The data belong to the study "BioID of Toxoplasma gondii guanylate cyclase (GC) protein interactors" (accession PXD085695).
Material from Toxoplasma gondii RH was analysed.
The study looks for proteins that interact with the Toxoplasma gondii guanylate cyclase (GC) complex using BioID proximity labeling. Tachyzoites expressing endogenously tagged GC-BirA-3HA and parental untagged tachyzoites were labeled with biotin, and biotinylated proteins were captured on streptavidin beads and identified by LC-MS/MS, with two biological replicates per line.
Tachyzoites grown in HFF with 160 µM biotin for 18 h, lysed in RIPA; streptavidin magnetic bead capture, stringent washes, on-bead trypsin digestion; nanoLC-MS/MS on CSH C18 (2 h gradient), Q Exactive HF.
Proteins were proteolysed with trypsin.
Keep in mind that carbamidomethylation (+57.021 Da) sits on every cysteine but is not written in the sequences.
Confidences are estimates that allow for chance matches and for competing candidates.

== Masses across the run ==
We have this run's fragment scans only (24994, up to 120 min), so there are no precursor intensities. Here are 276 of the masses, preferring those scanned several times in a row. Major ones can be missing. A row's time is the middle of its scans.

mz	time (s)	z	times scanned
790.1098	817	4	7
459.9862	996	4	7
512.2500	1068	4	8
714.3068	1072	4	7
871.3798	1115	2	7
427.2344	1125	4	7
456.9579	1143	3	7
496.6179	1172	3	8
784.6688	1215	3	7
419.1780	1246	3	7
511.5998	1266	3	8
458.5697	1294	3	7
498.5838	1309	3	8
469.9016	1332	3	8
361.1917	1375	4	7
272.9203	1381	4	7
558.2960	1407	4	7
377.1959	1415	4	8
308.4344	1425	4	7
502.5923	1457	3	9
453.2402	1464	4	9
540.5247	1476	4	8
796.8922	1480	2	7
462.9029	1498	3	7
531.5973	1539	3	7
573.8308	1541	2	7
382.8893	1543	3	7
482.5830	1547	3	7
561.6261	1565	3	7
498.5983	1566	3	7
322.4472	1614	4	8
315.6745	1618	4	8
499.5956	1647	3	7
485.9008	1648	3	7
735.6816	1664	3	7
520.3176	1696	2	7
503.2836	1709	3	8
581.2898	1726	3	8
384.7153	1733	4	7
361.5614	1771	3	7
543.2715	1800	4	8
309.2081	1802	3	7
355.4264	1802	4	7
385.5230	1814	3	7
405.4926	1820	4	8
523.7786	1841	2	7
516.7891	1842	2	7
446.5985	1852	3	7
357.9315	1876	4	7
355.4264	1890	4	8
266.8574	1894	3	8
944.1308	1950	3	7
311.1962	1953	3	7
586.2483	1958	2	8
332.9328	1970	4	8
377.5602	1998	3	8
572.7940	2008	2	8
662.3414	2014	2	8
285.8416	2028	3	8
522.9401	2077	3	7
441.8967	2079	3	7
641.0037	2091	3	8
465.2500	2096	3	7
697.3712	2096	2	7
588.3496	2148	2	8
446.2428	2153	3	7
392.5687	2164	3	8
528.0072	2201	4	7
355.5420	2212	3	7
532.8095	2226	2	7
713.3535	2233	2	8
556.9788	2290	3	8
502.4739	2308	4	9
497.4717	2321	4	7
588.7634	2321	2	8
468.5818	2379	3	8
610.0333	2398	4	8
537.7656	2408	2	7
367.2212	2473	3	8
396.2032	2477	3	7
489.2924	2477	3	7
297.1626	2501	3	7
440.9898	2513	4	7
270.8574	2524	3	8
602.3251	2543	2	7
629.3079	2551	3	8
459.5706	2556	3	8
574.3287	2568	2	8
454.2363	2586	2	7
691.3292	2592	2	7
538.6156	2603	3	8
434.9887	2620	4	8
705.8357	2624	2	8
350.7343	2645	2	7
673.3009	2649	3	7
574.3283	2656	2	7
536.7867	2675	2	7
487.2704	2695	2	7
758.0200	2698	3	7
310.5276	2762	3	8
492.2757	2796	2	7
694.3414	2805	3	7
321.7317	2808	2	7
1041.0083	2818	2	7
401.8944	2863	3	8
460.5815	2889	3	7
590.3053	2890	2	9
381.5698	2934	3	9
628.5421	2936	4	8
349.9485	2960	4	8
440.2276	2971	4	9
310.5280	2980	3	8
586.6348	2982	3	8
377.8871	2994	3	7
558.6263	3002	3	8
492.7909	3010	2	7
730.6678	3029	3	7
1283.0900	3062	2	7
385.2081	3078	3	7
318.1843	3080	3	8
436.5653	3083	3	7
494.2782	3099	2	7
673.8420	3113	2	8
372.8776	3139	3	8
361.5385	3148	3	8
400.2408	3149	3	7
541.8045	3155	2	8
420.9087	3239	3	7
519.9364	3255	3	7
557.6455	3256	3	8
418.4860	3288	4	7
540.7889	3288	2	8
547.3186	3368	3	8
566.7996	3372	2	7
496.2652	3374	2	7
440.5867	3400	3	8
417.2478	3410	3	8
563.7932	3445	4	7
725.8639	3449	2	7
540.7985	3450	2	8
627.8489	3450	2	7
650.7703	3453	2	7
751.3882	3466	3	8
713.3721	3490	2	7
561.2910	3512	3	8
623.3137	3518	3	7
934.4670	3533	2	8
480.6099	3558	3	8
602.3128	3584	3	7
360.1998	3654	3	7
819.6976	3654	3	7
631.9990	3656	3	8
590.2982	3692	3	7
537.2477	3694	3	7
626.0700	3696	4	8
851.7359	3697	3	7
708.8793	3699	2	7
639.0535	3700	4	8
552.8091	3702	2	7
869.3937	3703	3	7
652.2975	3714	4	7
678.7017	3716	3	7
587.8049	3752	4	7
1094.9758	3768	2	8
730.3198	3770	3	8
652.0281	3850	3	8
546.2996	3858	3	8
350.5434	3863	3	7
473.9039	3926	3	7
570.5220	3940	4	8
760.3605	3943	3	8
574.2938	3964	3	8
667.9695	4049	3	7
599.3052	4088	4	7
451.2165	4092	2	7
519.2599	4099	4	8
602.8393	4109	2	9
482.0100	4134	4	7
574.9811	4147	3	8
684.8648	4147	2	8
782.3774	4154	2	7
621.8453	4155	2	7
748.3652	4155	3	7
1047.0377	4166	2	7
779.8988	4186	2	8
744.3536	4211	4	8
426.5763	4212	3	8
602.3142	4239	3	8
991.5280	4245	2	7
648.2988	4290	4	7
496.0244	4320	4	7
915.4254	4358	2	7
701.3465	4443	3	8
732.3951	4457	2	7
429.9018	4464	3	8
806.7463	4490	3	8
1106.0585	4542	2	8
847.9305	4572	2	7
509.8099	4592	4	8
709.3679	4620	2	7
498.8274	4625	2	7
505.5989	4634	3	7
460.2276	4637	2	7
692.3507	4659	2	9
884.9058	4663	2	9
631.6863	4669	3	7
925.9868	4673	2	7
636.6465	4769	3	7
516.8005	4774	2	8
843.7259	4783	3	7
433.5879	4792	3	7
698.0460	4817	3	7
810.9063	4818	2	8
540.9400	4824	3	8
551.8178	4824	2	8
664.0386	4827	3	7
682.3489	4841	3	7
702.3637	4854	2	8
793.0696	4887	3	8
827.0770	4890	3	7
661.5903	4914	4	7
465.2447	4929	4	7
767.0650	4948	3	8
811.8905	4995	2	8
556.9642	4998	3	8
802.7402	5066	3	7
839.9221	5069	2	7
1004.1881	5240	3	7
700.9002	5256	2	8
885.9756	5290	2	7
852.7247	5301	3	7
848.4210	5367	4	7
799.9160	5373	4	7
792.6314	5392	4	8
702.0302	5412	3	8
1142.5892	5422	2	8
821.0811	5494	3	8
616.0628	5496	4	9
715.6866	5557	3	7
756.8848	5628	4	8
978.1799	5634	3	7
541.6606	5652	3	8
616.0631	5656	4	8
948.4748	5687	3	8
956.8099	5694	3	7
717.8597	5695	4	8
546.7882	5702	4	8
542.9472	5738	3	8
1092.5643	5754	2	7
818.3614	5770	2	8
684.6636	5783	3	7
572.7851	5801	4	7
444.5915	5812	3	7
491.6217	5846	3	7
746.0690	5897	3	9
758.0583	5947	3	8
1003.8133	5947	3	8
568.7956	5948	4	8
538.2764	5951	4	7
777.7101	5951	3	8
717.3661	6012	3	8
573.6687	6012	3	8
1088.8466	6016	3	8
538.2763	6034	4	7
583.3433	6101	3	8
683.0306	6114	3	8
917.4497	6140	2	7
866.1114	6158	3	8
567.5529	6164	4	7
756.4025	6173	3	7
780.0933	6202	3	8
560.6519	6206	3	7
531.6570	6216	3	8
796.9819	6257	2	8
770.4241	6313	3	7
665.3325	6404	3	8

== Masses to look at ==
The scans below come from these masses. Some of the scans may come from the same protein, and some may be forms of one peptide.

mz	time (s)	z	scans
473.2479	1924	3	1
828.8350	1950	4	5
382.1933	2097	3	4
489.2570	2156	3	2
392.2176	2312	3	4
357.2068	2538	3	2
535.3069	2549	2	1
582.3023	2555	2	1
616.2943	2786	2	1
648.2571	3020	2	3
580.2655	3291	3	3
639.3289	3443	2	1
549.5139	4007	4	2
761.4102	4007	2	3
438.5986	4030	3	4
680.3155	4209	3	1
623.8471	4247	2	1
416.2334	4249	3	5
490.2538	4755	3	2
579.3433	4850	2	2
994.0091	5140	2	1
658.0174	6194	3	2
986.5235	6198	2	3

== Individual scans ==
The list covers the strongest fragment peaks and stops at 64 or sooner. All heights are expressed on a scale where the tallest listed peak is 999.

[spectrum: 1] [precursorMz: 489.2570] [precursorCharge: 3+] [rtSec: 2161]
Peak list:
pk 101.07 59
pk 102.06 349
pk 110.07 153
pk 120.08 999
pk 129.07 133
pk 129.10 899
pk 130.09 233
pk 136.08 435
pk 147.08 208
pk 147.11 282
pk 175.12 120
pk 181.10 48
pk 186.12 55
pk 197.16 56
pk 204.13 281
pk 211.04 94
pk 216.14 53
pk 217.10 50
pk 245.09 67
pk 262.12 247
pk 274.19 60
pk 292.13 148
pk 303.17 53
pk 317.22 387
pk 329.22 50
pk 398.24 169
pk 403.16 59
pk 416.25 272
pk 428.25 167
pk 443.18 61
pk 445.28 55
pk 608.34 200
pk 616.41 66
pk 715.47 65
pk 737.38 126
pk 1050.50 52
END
Fragment matches:
y1 147.11
y2 204.13
y3 317.22
y4 445.28
y5 608.34
y6 737.38
y9 1050.50
b3 303.17
b4 416.25
y1-H2O 129.10
y1-NH3 130.09
y2-H2O 186.12
y4-NH3 428.25
b4-H2O 398.24
a2 147.08
SK internal 216.14
YQ internal 292.13
SKL internal 329.22
PSEE internal 443.18
Q immonium 101.07
E immonium 102.06
Y immonium 136.08
Match: SSKLPSEEYQLGK
ID confidence: very strong
Protein: Myosin-A (O00934)

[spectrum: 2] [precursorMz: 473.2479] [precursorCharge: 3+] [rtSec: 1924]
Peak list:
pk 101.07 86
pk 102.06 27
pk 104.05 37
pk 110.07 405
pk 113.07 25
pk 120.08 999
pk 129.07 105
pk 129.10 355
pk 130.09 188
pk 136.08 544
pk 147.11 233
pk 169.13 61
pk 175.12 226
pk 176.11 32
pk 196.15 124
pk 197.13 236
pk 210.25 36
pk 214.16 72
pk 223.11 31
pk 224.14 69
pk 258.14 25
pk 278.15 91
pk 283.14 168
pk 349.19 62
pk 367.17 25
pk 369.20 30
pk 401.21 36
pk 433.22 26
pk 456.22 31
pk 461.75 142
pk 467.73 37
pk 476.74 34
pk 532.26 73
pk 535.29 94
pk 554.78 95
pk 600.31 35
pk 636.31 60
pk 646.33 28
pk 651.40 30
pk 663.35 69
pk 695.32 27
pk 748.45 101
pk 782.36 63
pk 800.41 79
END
Fragment matches:
y1 147.11
y2 278.15
y3 349.19
y5 535.29
y6 663.35
y7 800.41
b11++ 636.31
y1-H2O 129.10
y1-NH3 130.09
y6-NH3 646.33
y8-NH3++ 456.22
b2-H2O 224.14
b5-H2O 600.31
b7-H2O++ 433.22
b8-H2O++ 476.74
a1 101.07
a2 214.16
SVA internal 258.14
TQH internal 367.17
M immonium 104.05
H immonium 110.07
F immonium 120.08
Match: QIFTQHQSVAMK
ID confidence: very strong
Protein: Vesicle-fusing ATPase (BN1205_009910, B9PVD8)

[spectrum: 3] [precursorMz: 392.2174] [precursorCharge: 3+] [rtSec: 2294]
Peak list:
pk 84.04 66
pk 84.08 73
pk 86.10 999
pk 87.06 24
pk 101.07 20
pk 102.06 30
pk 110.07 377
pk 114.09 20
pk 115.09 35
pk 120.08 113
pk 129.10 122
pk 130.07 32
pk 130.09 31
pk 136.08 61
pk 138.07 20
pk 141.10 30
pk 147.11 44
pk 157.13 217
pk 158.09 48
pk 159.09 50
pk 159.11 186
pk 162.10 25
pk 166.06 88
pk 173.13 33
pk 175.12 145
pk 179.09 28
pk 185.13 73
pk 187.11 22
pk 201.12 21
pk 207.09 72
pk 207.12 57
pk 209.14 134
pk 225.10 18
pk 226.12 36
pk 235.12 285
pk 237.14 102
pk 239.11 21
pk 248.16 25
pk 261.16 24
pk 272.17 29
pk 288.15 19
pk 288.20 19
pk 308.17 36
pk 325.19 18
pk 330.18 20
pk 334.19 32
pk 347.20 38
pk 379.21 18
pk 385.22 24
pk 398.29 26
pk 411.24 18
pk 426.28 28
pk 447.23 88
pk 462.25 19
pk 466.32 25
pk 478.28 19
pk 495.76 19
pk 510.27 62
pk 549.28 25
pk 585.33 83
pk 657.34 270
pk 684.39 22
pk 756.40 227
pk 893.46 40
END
Fragment matches:
y1 175.12
y3 347.20
y4 510.27
y5 657.34
y6 756.40
y7 893.46
y7++ 447.23
y8++ 495.76
b2 185.13
y1-NH3 158.09
y3-NH3 330.18
a2 157.13
PH-CO internal 207.12
HV-CO internal 209.14
PH internal 235.12
HV internal 237.14
PHV internal 334.19
L/I immonium 86.10
H immonium 110.07
F immonium 120.08
Y immonium 136.08
Match: LAPHVFYTAR
ID confidence: very strong
Protein: Myosin-A (O00934)

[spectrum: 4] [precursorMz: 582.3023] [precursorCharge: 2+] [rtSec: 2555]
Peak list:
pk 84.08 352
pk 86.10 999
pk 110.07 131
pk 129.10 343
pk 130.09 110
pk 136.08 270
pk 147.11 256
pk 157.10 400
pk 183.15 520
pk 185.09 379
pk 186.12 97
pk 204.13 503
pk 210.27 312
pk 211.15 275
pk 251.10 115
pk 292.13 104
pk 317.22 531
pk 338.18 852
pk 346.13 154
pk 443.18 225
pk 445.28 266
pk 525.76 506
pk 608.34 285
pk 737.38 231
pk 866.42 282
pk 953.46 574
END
Relative to scan 1, this peptide measures about 302.16 Da lighter. The peaks in common include that scan's y1, y2, y3, y4, y5 and y6.
Fragment matches:
y1 147.11
y2 204.13
y3 317.22
y4 445.28
y5 608.34
y6 737.38
y7 866.42
y8 953.46
y9++ 525.76
b2 211.15
y1-H2O 129.10
y1-NH3 130.09
y2-H2O 186.12
a2 183.15
PS-CO internal 157.10
PS internal 185.09
YQ internal 292.13
SEE internal 346.13
K-NH3 immonium 84.08
L/I immonium 86.10
Y immonium 136.08
Match: LPSEEYQLGK
ID confidence: very strong
Protein: Myosin-A (O00934)

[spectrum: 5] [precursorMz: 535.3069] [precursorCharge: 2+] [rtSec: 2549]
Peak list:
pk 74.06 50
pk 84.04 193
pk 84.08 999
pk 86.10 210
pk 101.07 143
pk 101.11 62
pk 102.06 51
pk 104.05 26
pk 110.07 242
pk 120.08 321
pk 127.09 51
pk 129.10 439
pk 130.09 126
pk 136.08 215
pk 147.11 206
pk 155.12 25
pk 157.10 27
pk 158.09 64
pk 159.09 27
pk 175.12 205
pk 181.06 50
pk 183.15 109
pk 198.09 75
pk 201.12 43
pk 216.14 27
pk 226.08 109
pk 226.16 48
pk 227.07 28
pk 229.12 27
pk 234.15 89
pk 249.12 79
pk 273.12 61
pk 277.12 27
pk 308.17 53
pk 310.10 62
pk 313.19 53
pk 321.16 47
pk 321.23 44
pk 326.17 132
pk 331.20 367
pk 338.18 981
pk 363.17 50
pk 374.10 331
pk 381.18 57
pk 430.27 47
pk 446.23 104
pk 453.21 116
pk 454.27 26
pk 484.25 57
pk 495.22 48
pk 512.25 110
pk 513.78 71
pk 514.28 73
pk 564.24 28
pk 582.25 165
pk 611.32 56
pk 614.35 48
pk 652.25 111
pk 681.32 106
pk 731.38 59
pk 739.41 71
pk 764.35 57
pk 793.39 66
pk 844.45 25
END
Fragment matches:
y1 147.11
y2 234.15
y3 331.20
y4 430.27
y6 731.38
y7 844.45
b2 226.16
b4 454.27
b6 739.41
y1-H2O 129.10
y1-NH3 130.09
y2-H2O 216.14
y3-H2O 313.19
b3-H2O 321.23
a1 101.11
K-NH3 immonium 84.08
L/I immonium 86.10
W immonium 159.09
Match: KPLDWVPSK
ID confidence: very strong
Protein: Myosin-A (O00934)

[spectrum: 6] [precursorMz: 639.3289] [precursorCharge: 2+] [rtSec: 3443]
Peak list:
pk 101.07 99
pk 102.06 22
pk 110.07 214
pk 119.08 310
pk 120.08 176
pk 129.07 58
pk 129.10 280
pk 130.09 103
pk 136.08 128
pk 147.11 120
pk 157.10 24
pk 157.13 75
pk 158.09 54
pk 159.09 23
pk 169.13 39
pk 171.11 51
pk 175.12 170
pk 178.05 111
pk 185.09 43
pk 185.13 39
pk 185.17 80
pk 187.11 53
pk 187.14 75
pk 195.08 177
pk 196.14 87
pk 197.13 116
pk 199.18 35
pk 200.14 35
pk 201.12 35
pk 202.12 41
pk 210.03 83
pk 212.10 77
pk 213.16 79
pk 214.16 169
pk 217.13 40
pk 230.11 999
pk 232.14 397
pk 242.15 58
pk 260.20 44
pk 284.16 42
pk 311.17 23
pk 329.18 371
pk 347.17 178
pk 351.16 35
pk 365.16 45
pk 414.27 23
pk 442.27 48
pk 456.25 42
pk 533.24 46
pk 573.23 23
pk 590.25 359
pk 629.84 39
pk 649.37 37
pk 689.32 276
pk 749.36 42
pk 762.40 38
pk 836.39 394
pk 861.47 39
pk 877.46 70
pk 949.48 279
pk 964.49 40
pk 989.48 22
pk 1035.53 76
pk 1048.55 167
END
Fragment matches:
y1 175.12
y2 232.14
y3 347.17
y5 533.24
y6 590.25
y7 689.32
y8 836.39
y9 949.48
y10 1048.55
b2 230.11
b3 329.18
b4 442.27
y1-NH3 158.09
y6-NH3 573.23
b2-H2O 212.10
b3-H2O 311.17
a2 202.12
a4 414.27
GA internal 129.07
VG-CO internal 129.10
VG internal 157.10
VL-CO internal 185.17
VL internal 213.16
Q immonium 101.07
F immonium 120.08
Match: TQVLFVGADDGR
ID confidence: very strong
Protein: Vesicle-fusing ATPase (BN1205_009910, B9PVD8)

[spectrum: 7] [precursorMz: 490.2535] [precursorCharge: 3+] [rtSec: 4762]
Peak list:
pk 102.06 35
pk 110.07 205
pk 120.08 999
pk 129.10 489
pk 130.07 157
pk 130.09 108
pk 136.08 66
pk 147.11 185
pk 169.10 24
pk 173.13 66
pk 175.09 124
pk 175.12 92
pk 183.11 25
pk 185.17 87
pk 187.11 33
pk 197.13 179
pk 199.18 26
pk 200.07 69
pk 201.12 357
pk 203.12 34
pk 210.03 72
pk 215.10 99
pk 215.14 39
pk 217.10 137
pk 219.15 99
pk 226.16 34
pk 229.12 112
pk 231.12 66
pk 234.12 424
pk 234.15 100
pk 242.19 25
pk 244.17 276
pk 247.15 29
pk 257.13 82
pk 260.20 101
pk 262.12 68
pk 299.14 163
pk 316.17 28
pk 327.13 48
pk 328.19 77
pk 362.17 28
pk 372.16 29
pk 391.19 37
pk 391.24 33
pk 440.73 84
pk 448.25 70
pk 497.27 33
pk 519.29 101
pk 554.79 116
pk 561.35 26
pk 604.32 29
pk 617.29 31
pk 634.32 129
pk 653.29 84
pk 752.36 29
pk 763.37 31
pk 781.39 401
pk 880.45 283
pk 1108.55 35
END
Fragment matches:
y1 147.11
y2 234.15
y4 519.29
y5 634.32
y6 781.39
y7 880.45
y7++ 440.73
y8++ 497.27
y9++ 554.79
y10++ 604.32
b2 262.12
y1-H2O 129.10
y1-NH3 130.09
y5-NH3 617.29
y6-H2O 763.37
a2 234.12
VD-CO internal 187.11
DI-CO internal 201.12
VD internal 215.10
FV-CO internal 219.15
DI internal 229.12
FV internal 247.15
VDI internal 328.19
FVD internal 362.17
E immonium 102.06
F immonium 120.08
Match: NFVDIVFDRESK
ID confidence: very strong
Protein: Myosin-A (O00934)

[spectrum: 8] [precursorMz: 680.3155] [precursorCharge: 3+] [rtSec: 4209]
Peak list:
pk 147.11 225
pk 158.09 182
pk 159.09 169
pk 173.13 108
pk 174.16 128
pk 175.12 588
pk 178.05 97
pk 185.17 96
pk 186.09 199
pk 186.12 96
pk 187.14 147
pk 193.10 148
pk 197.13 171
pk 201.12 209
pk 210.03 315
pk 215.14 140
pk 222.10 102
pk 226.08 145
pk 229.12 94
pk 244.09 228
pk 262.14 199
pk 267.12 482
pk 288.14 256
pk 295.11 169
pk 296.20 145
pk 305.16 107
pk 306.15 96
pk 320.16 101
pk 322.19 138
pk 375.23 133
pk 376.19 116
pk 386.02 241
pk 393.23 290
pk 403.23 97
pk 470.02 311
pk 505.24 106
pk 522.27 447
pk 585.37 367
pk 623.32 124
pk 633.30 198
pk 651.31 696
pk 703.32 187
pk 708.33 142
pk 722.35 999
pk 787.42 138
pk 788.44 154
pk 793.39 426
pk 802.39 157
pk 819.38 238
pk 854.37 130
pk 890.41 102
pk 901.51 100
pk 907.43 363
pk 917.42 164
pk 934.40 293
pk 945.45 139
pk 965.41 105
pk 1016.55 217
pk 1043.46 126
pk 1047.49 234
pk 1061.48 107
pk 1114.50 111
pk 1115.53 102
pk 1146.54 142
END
Fragment matches:
y1 175.12
y2 322.19
y3 393.23
y4 522.27
y5 651.31
y6 722.35
y7 793.39
y8 907.43
b2 295.11
b6 703.32
b7 802.39
b8 917.42
b10 1061.48
y1-NH3 158.09
y2-NH3 305.16
y3-NH3 376.19
y4-NH3 505.24
y5-H2O 633.30
y8-NH3 890.41
y10-H2O 1047.49
y18-H2O++ 945.45
b10-H2O 1043.46
b11-H2O 1114.50
a2 267.12
LS-CO internal 173.13
AN internal 186.09
LS internal 201.12
Match: MYLSHAVDGSANAAEEAFR
ID confidence: very strong
Protein: TB2/DP1, HVA22 domain-containing protein (BN1205_009445, A0A125YSH9)

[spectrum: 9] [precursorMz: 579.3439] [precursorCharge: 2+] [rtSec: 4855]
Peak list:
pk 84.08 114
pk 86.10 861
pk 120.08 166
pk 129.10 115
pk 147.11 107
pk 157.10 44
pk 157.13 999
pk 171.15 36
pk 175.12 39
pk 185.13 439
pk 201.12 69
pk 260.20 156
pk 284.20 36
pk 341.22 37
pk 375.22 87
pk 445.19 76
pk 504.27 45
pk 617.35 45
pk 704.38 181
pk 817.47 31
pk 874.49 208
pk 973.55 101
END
Fragment matches:
y1 147.11
y2 260.20
y3 375.22
y4 504.27
y5 617.35
y6 704.38
y7 817.47
y8 874.49
b2 185.13
b3 284.20
b4 341.22
y1-H2O 129.10
a2 157.13
VG internal 157.10
LS internal 201.12
SLED internal 445.19
K-NH3 immonium 84.08
L/I immonium 86.10
Match: AIVGLSLEDIK
ID confidence: very strong
Protein: 60S ribosomal protein L24, putative (BN1205_104030, A0A0F7UZ06)

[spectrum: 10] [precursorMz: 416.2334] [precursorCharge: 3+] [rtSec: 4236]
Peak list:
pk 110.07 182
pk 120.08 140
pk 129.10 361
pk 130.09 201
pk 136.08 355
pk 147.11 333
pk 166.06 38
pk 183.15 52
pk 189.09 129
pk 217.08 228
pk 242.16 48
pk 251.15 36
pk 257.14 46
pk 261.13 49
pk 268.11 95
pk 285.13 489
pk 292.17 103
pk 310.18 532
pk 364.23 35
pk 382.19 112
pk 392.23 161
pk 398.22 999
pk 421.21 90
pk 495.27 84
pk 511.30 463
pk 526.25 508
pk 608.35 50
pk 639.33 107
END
Fragment matches:
y1 147.11
y2 310.18
y4 526.25
y5 639.33
b2 285.13
b3 398.22
b4 511.30
b5 608.35
y1-H2O 129.10
y1-NH3 130.09
y2-H2O 292.17
y3-H2O 421.21
a2 257.14
SE-CO internal 189.09
SE internal 217.08
HI internal 251.15
HIL internal 364.23
H immonium 110.07
F immonium 120.08
Y immonium 136.08
Match: FHILPLSEYK
ID confidence: very strong
Protein: Myosin-A (O00934)

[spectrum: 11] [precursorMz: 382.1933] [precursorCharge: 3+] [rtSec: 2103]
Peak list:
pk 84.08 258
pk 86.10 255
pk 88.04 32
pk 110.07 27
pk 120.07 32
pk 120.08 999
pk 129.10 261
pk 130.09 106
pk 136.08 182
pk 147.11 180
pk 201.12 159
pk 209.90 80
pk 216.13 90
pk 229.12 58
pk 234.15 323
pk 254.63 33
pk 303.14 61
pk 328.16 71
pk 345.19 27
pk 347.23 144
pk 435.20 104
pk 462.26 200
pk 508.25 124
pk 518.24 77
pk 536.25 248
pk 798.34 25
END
Fragment matches:
y1 147.11
y2 234.15
y3 347.23
y4 462.26
b3 435.20
b4 536.25
b6 798.34
y1-H2O 129.10
y1-NH3 130.09
y2-H2O 216.13
b2-NH3 303.14
b4-H2O 518.24
a4 508.25
LS internal 201.12
DL internal 229.12
K-NH3 immonium 84.08
L/I immonium 86.10
D immonium 88.04
F immonium 120.08
Y immonium 136.08
Match: YRDTFDLSK
ID confidence: very strong
Protein: Myosin-A (O00934)

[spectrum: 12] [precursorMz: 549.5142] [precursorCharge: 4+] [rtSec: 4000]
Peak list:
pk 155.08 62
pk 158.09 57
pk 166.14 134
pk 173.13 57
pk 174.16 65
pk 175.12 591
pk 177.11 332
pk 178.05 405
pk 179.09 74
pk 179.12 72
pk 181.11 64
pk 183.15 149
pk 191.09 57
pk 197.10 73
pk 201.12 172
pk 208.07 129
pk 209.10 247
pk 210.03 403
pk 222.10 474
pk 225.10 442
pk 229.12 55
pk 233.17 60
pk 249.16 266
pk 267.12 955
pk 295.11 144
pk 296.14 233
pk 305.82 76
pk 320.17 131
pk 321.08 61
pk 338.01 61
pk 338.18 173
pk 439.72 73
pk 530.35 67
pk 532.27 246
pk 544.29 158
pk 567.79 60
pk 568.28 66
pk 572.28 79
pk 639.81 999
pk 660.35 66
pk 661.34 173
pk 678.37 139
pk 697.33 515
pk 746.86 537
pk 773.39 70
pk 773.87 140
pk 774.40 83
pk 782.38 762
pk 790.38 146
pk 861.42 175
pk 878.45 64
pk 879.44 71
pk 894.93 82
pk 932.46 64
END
Against scan 8, this peptide measures about 156.10 Da heavier. The peaks in common include that scan's b2 and y1. Shifted by that mass: that scan's y4 to 678.37 (y5 here), y6 to 878.45 (y7 here).
Fragment matches:
y1 175.12
y5 678.37
y7 878.45
y7++ 439.72
y9++ 532.27
y10++ 567.79
y12++ 639.81
y13++ 697.33
y14++ 746.86
y15++ 782.38
b2 295.11
y1-NH3 158.09
y5-NH3 661.34
y6-NH3 790.38
y7-NH3 861.42
y8-NH3 932.46
y15-NH3++ 773.87
a2 267.12
LS-CO internal 173.13
HA-CO internal 181.11
SH-CO internal 197.10
LS internal 201.12
HA internal 209.10
SH internal 225.10
SHA internal 296.14
LSH-H2O internal 320.17
LSH internal 338.18
Match: MYLSHAVDGSANAAEEAFRR
ID confidence: very strong
Protein: TB2/DP1, HVA22 domain-containing protein (BN1205_009445, A0A125YSH9)

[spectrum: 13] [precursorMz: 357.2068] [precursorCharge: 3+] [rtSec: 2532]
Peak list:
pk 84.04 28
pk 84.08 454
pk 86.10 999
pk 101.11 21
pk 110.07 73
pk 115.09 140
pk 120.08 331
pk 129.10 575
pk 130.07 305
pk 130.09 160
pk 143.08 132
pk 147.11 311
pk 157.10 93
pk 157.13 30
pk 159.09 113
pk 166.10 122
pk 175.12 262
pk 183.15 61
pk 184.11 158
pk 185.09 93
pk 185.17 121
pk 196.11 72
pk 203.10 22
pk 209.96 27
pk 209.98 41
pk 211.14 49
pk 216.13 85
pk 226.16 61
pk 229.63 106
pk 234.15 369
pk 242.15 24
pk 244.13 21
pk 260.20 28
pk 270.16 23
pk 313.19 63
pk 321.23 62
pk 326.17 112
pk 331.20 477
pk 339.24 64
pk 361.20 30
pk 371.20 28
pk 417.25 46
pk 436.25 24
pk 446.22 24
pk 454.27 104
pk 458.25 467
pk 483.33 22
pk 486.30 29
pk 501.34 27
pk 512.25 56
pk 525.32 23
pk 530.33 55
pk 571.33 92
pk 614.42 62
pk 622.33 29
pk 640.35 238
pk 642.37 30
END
The same neutral mass as scan 5, in a different charge state and at about the same time. Recurring here: scan 5's b2, b4, y1, y2 and y3.
Fragment matches:
y1 147.11
y2 234.15
y3 331.20
y3++ 166.10
b2 226.16
b3 339.24
b4 454.27
b5 640.35
y1-H2O 129.10
y1-NH3 130.09
y2-H2O 216.13
y3-H2O 313.19
y3-H2O++ 157.10
b3-H2O 321.23
b4-H2O 436.25
b5-H2O 622.33
a1 101.11
PL-CO internal 183.15
PS internal 185.09
PL internal 211.14
PLD internal 326.17
PLDW internal 512.25
K-NH3 immonium 84.08
L/I immonium 86.10
W immonium 159.09
Match: KPLDWVPSK
ID confidence: very strong
Protein: Myosin-A (O00934)

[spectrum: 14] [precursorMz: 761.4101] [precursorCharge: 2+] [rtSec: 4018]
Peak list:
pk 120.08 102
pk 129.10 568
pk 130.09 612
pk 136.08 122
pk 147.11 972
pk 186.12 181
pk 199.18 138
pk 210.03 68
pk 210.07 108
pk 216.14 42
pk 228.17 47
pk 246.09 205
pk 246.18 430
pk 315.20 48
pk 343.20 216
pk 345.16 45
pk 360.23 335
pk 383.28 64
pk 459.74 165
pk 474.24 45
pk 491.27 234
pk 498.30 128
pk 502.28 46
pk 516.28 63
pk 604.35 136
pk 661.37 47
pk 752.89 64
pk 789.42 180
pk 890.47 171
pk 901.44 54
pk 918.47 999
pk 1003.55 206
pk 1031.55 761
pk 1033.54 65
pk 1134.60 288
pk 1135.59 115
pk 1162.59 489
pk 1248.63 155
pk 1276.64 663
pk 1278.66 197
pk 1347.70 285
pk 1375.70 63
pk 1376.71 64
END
Fragment matches:
y1 147.11
y2 246.18
y3 360.23
y4 491.27
y5 604.35
b3 383.28
b4 498.30
b5 661.37
b6 789.42
b7 918.47
b7++ 459.74
b8 1031.55
b8++ 516.28
b9 1162.59
b10 1276.64
b11 1375.70
y1-H2O 129.10
y1-NH3 130.09
y2-H2O 228.17
y3-NH3 343.20
y4-NH3 474.24
b7-NH3 901.44
a2 199.18
a8 1003.55
a9 1134.60
a11 1347.70
precursor-NH3++ 752.89
MN internal 246.09
MNV internal 345.16
Y immonium 136.08
b11 iso1 1376.71
Match: LLRDYQELMNVK
ID confidence: very strong

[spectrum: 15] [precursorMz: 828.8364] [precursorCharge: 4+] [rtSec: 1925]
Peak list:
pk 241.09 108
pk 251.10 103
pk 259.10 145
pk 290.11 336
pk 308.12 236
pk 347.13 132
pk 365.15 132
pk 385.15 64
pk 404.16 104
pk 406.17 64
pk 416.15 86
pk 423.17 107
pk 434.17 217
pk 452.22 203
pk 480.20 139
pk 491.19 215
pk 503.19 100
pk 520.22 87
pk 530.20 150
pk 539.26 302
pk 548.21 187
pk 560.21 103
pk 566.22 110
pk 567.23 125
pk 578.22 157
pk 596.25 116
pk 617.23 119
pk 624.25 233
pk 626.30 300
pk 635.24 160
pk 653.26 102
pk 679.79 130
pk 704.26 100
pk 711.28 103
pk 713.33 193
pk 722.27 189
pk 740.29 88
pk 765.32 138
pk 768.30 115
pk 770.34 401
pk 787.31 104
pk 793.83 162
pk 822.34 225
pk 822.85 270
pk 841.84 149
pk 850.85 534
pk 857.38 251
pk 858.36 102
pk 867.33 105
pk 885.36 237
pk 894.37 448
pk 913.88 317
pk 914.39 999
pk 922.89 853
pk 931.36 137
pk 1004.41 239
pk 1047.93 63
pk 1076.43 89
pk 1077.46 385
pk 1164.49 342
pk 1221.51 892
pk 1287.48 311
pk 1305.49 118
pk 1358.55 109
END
Fragment matches:
y4 452.22
y5 539.26
y6 626.30
y7 713.33
y8 770.34
y9 857.38
y10 914.39
y11 1077.46
y12 1164.49
y13 1221.51
y14 1358.55
y14++ 679.79
y17++ 765.32
y18++ 793.83
y19++ 822.34
y20++ 850.85
y21++ 894.37
y22++ 922.89
y23++ 1004.41
y24++ 1047.93
y25++ 1076.43
y30+++ 858.36
b3 308.12
b4 365.15
b7 566.22
b8 653.26
b9 740.29
b16 1305.49
y20-H2O++ 841.84
y21-H2O++ 885.36
y22-H2O++ 913.88
b3-H2O 290.11
b4-H2O 347.13
b5-H2O 434.17
b6-H2O 491.19
b7-H2O 548.21
b8-H2O 635.24
b9-H2O 722.27
b16-H2O 1287.48
SY internal 251.10
GSGG internal 259.10
y19++ iso1 822.85
Match: GSYGSGGSSYGSGGGSYGSGGGGGGHGSYGSGSSSGGYR
ID confidence: very strong

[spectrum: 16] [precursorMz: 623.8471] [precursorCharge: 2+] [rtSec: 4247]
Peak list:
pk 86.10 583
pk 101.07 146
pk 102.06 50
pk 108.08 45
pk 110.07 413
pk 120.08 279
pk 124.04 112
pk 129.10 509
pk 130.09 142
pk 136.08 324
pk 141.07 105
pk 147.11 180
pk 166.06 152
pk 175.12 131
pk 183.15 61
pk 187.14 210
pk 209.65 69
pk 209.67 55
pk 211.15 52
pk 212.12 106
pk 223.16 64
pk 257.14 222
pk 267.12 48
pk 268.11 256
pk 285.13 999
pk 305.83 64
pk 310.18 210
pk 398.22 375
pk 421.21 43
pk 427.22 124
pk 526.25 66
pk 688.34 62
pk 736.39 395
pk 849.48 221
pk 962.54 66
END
Same neutral mass as scan 10, at another charge and at about the same time. Recurring here: scan 10's b2, b3, y1, y2 and y4.
Fragment matches:
y1 147.11
y2 310.18
y4 526.25
y6 736.39
y7 849.48
b2 285.13
b3 398.22
y1-H2O 129.10
y1-NH3 130.09
y3-H2O 421.21
a2 257.14
LP-CO internal 183.15
LP internal 211.15
PLSE internal 427.22
L/I immonium 86.10
E immonium 102.06
H immonium 110.07
F immonium 120.08
Y immonium 136.08
Match: FHILPLSEYK
ID confidence: very strong
Protein: Myosin-A (O00934)

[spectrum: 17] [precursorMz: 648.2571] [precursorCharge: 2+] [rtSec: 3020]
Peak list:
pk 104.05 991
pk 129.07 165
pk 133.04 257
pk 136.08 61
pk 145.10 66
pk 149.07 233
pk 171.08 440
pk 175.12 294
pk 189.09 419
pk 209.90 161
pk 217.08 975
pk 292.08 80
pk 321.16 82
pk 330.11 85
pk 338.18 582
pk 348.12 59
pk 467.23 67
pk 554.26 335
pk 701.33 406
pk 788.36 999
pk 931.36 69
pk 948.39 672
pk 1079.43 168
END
Fragment matches:
y1 175.12
y2 338.18
y3 467.23
y4 554.26
y5 701.33
y6 788.36
y7 948.39
y8 1079.43
b2 217.08
b3 348.12
y2-NH3 321.16
y7-NH3 931.36
b3-H2O 330.11
a2 189.09
MC internal 292.08
M immonium 104.05
C(cam) immonium 133.04
Y immonium 136.08
Match: TDMCSFSEYR
ID confidence: very strong
Protein: 60S ribosomal protein L24, putative (BN1205_104030, A0A0F7UZ06)

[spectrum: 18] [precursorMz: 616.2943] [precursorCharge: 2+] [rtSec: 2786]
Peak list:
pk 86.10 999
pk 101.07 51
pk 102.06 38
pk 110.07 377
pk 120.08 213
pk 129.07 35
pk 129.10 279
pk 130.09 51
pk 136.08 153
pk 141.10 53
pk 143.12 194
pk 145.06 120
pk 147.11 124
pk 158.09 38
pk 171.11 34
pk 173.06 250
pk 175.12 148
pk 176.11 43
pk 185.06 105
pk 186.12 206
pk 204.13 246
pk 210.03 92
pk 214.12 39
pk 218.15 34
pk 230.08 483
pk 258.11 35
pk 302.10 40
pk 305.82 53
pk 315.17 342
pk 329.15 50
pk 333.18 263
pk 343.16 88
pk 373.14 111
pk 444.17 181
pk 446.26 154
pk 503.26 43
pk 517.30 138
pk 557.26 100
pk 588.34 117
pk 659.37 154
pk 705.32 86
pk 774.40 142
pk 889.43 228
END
Fragment matches:
y1 147.11
y2 204.13
y3 333.18
y4 446.26
y5 517.30
y6 588.34
y7 659.37
y8 774.40
y9 889.43
b2 173.06
b3 230.08
b4 343.16
y1-H2O 129.10
y1-NH3 130.09
y2-H2O 186.12
y3-H2O 315.17
a2 145.06
GI-CO internal 143.12
GI internal 171.11
AAA internal 214.12
DAA internal 258.11
DDA internal 302.10
DAAA internal 329.15
DDAA internal 373.14
L/I immonium 86.10
E immonium 102.06
Match: DGGIDDAAAIEGK
ID confidence: very strong
Protein: Myosin-A (O00934)

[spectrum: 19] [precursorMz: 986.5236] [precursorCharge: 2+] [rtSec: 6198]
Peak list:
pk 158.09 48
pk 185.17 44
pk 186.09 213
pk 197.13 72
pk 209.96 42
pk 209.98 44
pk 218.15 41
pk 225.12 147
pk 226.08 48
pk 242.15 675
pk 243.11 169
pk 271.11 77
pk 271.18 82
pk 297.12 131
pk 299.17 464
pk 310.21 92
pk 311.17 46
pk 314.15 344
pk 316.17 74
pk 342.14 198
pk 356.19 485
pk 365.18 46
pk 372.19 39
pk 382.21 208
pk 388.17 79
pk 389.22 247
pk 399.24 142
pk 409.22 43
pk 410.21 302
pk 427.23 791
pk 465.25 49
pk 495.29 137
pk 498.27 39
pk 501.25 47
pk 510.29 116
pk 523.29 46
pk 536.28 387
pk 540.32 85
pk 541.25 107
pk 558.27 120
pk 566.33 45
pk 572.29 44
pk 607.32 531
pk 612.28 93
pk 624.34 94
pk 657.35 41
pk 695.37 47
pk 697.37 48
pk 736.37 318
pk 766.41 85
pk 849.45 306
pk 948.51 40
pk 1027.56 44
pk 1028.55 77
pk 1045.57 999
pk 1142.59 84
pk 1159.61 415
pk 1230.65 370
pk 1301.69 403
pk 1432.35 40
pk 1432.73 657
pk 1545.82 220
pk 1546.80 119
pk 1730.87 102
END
Fragment matches:
y2 218.15
y4 389.22
y5 536.28
y6 607.32
y7 736.37
y8 849.45
y9 948.51
y10 1045.57
y10++ 523.29
y11 1159.61
y12 1230.65
y13 1301.69
y14 1432.73
y15 1545.82
b2 242.15
b3 356.19
b4 427.23
b5 540.32
y4-NH3 372.19
y10-H2O 1027.56
y10-NH3 1028.55
y11-NH3 1142.59
b2-NH3 225.12
b4-H2O 409.22
b4-NH3 410.21
a4 399.24
NA-CO internal 158.09
NA internal 186.09
PV internal 197.13
QN internal 243.11
NAI internal 299.17
PVL internal 310.21
NPV internal 311.17
QNA internal 314.15
AIM internal 316.17
ANPV internal 382.21
MAAN internal 388.17
PVLEA internal 510.29
Match: IQNAIMAANPVLEAFGNAK
ID confidence: very strong
Protein: Myosin-A (O00934)

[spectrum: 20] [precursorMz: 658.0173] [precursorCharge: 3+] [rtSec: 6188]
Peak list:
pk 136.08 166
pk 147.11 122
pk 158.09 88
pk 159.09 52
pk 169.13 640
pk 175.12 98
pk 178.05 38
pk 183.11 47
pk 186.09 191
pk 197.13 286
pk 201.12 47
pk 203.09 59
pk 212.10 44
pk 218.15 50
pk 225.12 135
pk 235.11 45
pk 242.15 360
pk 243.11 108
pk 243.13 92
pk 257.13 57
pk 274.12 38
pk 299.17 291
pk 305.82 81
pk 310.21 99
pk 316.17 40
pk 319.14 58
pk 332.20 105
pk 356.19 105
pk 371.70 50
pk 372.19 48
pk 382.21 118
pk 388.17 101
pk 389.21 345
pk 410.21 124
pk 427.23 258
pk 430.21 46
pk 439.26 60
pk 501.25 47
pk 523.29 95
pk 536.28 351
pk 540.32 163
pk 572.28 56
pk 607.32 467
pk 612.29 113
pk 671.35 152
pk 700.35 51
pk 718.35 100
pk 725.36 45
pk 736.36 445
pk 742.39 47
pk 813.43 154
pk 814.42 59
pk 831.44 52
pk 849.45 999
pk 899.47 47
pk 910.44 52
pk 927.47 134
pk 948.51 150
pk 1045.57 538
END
Same neutral mass as scan 19, at another charge and at about the same time. The peaks in common include scan 19's y4, y5, y6, y7, y8, y9, y10 and y10++.
Fragment matches:
y1 147.11
y2 218.15
y3 332.20
y4 389.21
y5 536.28
y6 607.32
y7 736.36
y8 849.45
y9 948.51
y10 1045.57
y10++ 523.29
b2 242.15
b3 356.19
b4 427.23
b5 540.32
b6 671.35
b7 742.39
b8 813.43
b9 927.47
y2-NH3 201.12
y4-NH3 372.19
y7-H2O 718.35
y8-H2O 831.44
b2-NH3 225.12
b4-NH3 410.21
b7-NH3 725.36
b9-NH3 910.44
a9 899.47
NA-CO internal 158.09
PV-CO internal 169.13
NA internal 186.09
PV internal 197.13
MA internal 203.09
NP internal 212.10
QN internal 243.11
LE internal 243.13
AAN internal 257.13
MAA internal 274.12
NAI internal 299.17
PVL internal 310.21
AIM internal 316.17
FGN internal 319.14
ANPV internal 382.21
MAAN internal 388.17
NAIM internal 430.21
PVLE internal 439.26
Match: IQNAIMAANPVLEAFGNAK
ID confidence: very strong
Protein: Myosin-A (O00934)

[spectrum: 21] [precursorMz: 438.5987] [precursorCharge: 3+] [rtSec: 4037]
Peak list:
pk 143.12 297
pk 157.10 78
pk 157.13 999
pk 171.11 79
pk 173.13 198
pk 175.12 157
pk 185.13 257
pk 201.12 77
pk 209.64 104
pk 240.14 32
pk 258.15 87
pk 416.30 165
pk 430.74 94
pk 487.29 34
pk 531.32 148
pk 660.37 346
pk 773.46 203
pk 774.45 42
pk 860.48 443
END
Relative to scan 9, this peptide measures about 156.10 Da heavier. Shared peaks include scan 9's b2. Shifted by that mass: that scan's y2 to 416.30 (y3 here), y3 to 531.32 (y4 here), y4 to 660.37 (y5 here), y5 to 773.46 (y6 here), y6 to 860.48 (y7 here).
Fragment matches:
y1 175.12
y3 416.30
y4 531.32
y5 660.37
y6 773.46
y7 860.48
y7++ 430.74
y8++ 487.29
b2 185.13
a2 157.13
GL-CO internal 143.12
VG internal 157.10
GL internal 171.11
LS-CO internal 173.13
LS internal 201.12
GLS-H2O internal 240.14
GLS internal 258.15
Match: AIVGLSLEDIKR
ID confidence: very strong
Protein: 60S ribosomal protein L24, putative (BN1205_104030, A0A0F7UZ06)

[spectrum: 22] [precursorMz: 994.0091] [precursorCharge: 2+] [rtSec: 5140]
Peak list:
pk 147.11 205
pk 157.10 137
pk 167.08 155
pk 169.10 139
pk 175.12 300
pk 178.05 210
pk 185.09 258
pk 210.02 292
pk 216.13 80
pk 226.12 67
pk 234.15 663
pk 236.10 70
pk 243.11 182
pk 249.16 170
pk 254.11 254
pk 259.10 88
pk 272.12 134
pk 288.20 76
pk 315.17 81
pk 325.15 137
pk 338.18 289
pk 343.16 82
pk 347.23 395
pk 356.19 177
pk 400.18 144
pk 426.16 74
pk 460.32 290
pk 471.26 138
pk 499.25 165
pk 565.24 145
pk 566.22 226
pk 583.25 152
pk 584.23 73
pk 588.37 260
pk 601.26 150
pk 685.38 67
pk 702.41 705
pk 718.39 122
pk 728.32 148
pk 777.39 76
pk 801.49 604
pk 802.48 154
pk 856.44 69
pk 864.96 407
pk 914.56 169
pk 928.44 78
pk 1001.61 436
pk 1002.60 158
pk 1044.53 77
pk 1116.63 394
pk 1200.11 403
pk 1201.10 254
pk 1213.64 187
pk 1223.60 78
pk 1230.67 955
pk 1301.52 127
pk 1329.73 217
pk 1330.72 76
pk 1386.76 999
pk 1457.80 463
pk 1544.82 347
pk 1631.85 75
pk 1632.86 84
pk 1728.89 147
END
Fragment matches:
y1 147.11
y2 234.15
y3 347.23
y4 460.32
y5 588.37
y6 702.41
y7 801.49
y8 914.56
y9 1001.61
y10 1116.63
y11 1230.67
y12 1329.73
y13 1386.76
y14 1457.80
y15 1544.82
y16 1631.85
y17++ 864.96
b3 259.10
b7 601.26
y2-H2O 216.13
y11-NH3 1213.64
y17-NH3++ 856.44
b5-NH3 426.16
b7-H2O 583.25
b7-NH3 584.23
GV internal 157.10
PS-H2O internal 167.08
PS internal 185.09
NQ internal 243.11
PSS-H2O internal 254.11
PSS internal 272.12
SAGV internal 315.17
PSSA internal 343.16
NQL internal 356.19
PSSAG internal 400.18
PSSAGV internal 499.25
y16 iso1 1632.86
Match: GSNPSSAGVNDSIVNQLLSK
ID confidence: very strong
Protein: Vesicle-fusing ATPase (BN1205_009910, B9PVD8)

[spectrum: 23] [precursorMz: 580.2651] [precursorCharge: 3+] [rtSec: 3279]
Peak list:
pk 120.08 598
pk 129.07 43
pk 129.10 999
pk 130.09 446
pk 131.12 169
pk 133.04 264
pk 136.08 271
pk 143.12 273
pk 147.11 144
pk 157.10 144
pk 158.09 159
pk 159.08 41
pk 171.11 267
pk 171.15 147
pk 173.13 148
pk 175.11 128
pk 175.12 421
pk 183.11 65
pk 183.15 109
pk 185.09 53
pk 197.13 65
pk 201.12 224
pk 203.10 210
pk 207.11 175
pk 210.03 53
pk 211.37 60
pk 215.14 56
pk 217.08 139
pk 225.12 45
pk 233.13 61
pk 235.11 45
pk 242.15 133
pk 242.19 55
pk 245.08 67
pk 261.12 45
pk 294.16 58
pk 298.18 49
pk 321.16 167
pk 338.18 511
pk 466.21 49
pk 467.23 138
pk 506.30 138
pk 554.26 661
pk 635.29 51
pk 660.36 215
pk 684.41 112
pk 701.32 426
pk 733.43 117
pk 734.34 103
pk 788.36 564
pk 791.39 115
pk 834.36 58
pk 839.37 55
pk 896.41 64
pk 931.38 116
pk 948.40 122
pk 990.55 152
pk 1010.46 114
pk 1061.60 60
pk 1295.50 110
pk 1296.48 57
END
Relative to scan 17, this peptide measures about 443.27 Da heavier. Shared peaks include scan 17's y1, y2, y3, y4, y5, y6 and y7. Shifted by that mass: scan 17's b2 to 660.36 (b6 here), b3 to 791.39 (b7 here).
Fragment matches:
y1 175.12
y2 338.18
y3 467.23
y4 554.26
y5 701.32
y6 788.36
y7 948.40
y10 1295.50
b2 203.10
b6 660.36
b7 791.39
y1-NH3 158.09
y2-NH3 321.16
b2-H2O 185.09
b3-H2O 298.18
a2 175.11
TI-H2O internal 197.13
SF-CO internal 207.11
TI internal 215.14
TD internal 217.08
SF internal 235.11
IK internal 242.19
F immonium 120.08
C(cam) immonium 133.04
Y immonium 136.08
Match: TTIKTDMCSFSEYR
ID confidence: very strong
Protein: 60S ribosomal protein L24, putative (BN1205_104030, A0A0F7UZ06)

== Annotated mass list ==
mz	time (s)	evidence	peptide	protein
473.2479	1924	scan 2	QIFTQHQSVAMK	Vesicle-fusing ATPase (B9PVD8)
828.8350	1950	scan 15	GSYGSGGSSYGSGGGSYGSGGGGGGHGSYGSGSSSGGYR	-
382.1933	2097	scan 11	YRDTFDLSK	Myosin-A (O00934)
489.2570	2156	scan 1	SSKLPSEEYQLGK	Myosin-A (O00934)
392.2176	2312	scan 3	LAPHVFYTAR	Myosin-A (O00934)
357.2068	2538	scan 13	KPLDWVPSK	Myosin-A (O00934)
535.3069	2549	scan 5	KPLDWVPSK	Myosin-A (O00934)
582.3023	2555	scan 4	LPSEEYQLGK	Myosin-A (O00934)
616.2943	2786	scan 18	DGGIDDAAAIEGK	Myosin-A (O00934)
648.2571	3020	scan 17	TDMCSFSEYR	60S ribosomal protein L24, putative (A0A0F7UZ06)
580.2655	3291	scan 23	TTIKTDMCSFSEYR	60S ribosomal protein L24, putative (A0A0F7UZ06)
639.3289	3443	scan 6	TQVLFVGADDGR	Vesicle-fusing ATPase (B9PVD8)
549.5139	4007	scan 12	MYLSHAVDGSANAAEEAFRR	TB2/DP1, HVA22 domain-containing protein (A0A125YSH9)
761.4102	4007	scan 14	LLRDYQELMNVK	-
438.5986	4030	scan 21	AIVGLSLEDIKR	60S ribosomal protein L24, putative (A0A0F7UZ06)
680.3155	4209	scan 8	MYLSHAVDGSANAAEEAFR	TB2/DP1, HVA22 domain-containing protein (A0A125YSH9)
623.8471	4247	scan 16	FHILPLSEYK	Myosin-A (O00934)
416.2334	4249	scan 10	FHILPLSEYK	Myosin-A (O00934)
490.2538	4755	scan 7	NFVDIVFDRESK	Myosin-A (O00934)
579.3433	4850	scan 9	AIVGLSLEDIK	60S ribosomal protein L24, putative (A0A0F7UZ06)
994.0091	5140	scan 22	GSNPSSAGVNDSIVNQLLSK	Vesicle-fusing ATPase (B9PVD8)
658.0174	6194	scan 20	IQNAIMAANPVLEAFGNAK	Myosin-A (O00934)
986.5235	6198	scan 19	IQNAIMAANPVLEAFGNAK	Myosin-A (O00934)

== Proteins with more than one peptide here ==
- Scans 1, 3, 4, 5, 7, 10, 11, 13, 16, 18, 19 and 20: 9 peptides of Myosin-A (O00934). These scans cover residues 156-174, 222-240, 307-316, 374-386, 498-509, 676-684 and 743-755 of its 831 residues.
- Scans 2, 6 and 22: 3 peptides of Vesicle-fusing ATPase (BN1205_009910, B9PVD8). These scans cover residues 138-149, 186-197 and 340-359 of its 751 residues.
- Scans 8 and 12: 2 peptides of TB2/DP1, HVA22 domain-containing protein (BN1205_009445, A0A125YSH9). These scans cover residues 133-152 of its 168 residues.
- Scans 9, 17, 21 and 23: 4 peptides of 60S ribosomal protein L24, putative (BN1205_104030, A0A0F7UZ06). These scans cover residues 6-19 and 89-100 of its 155 residues.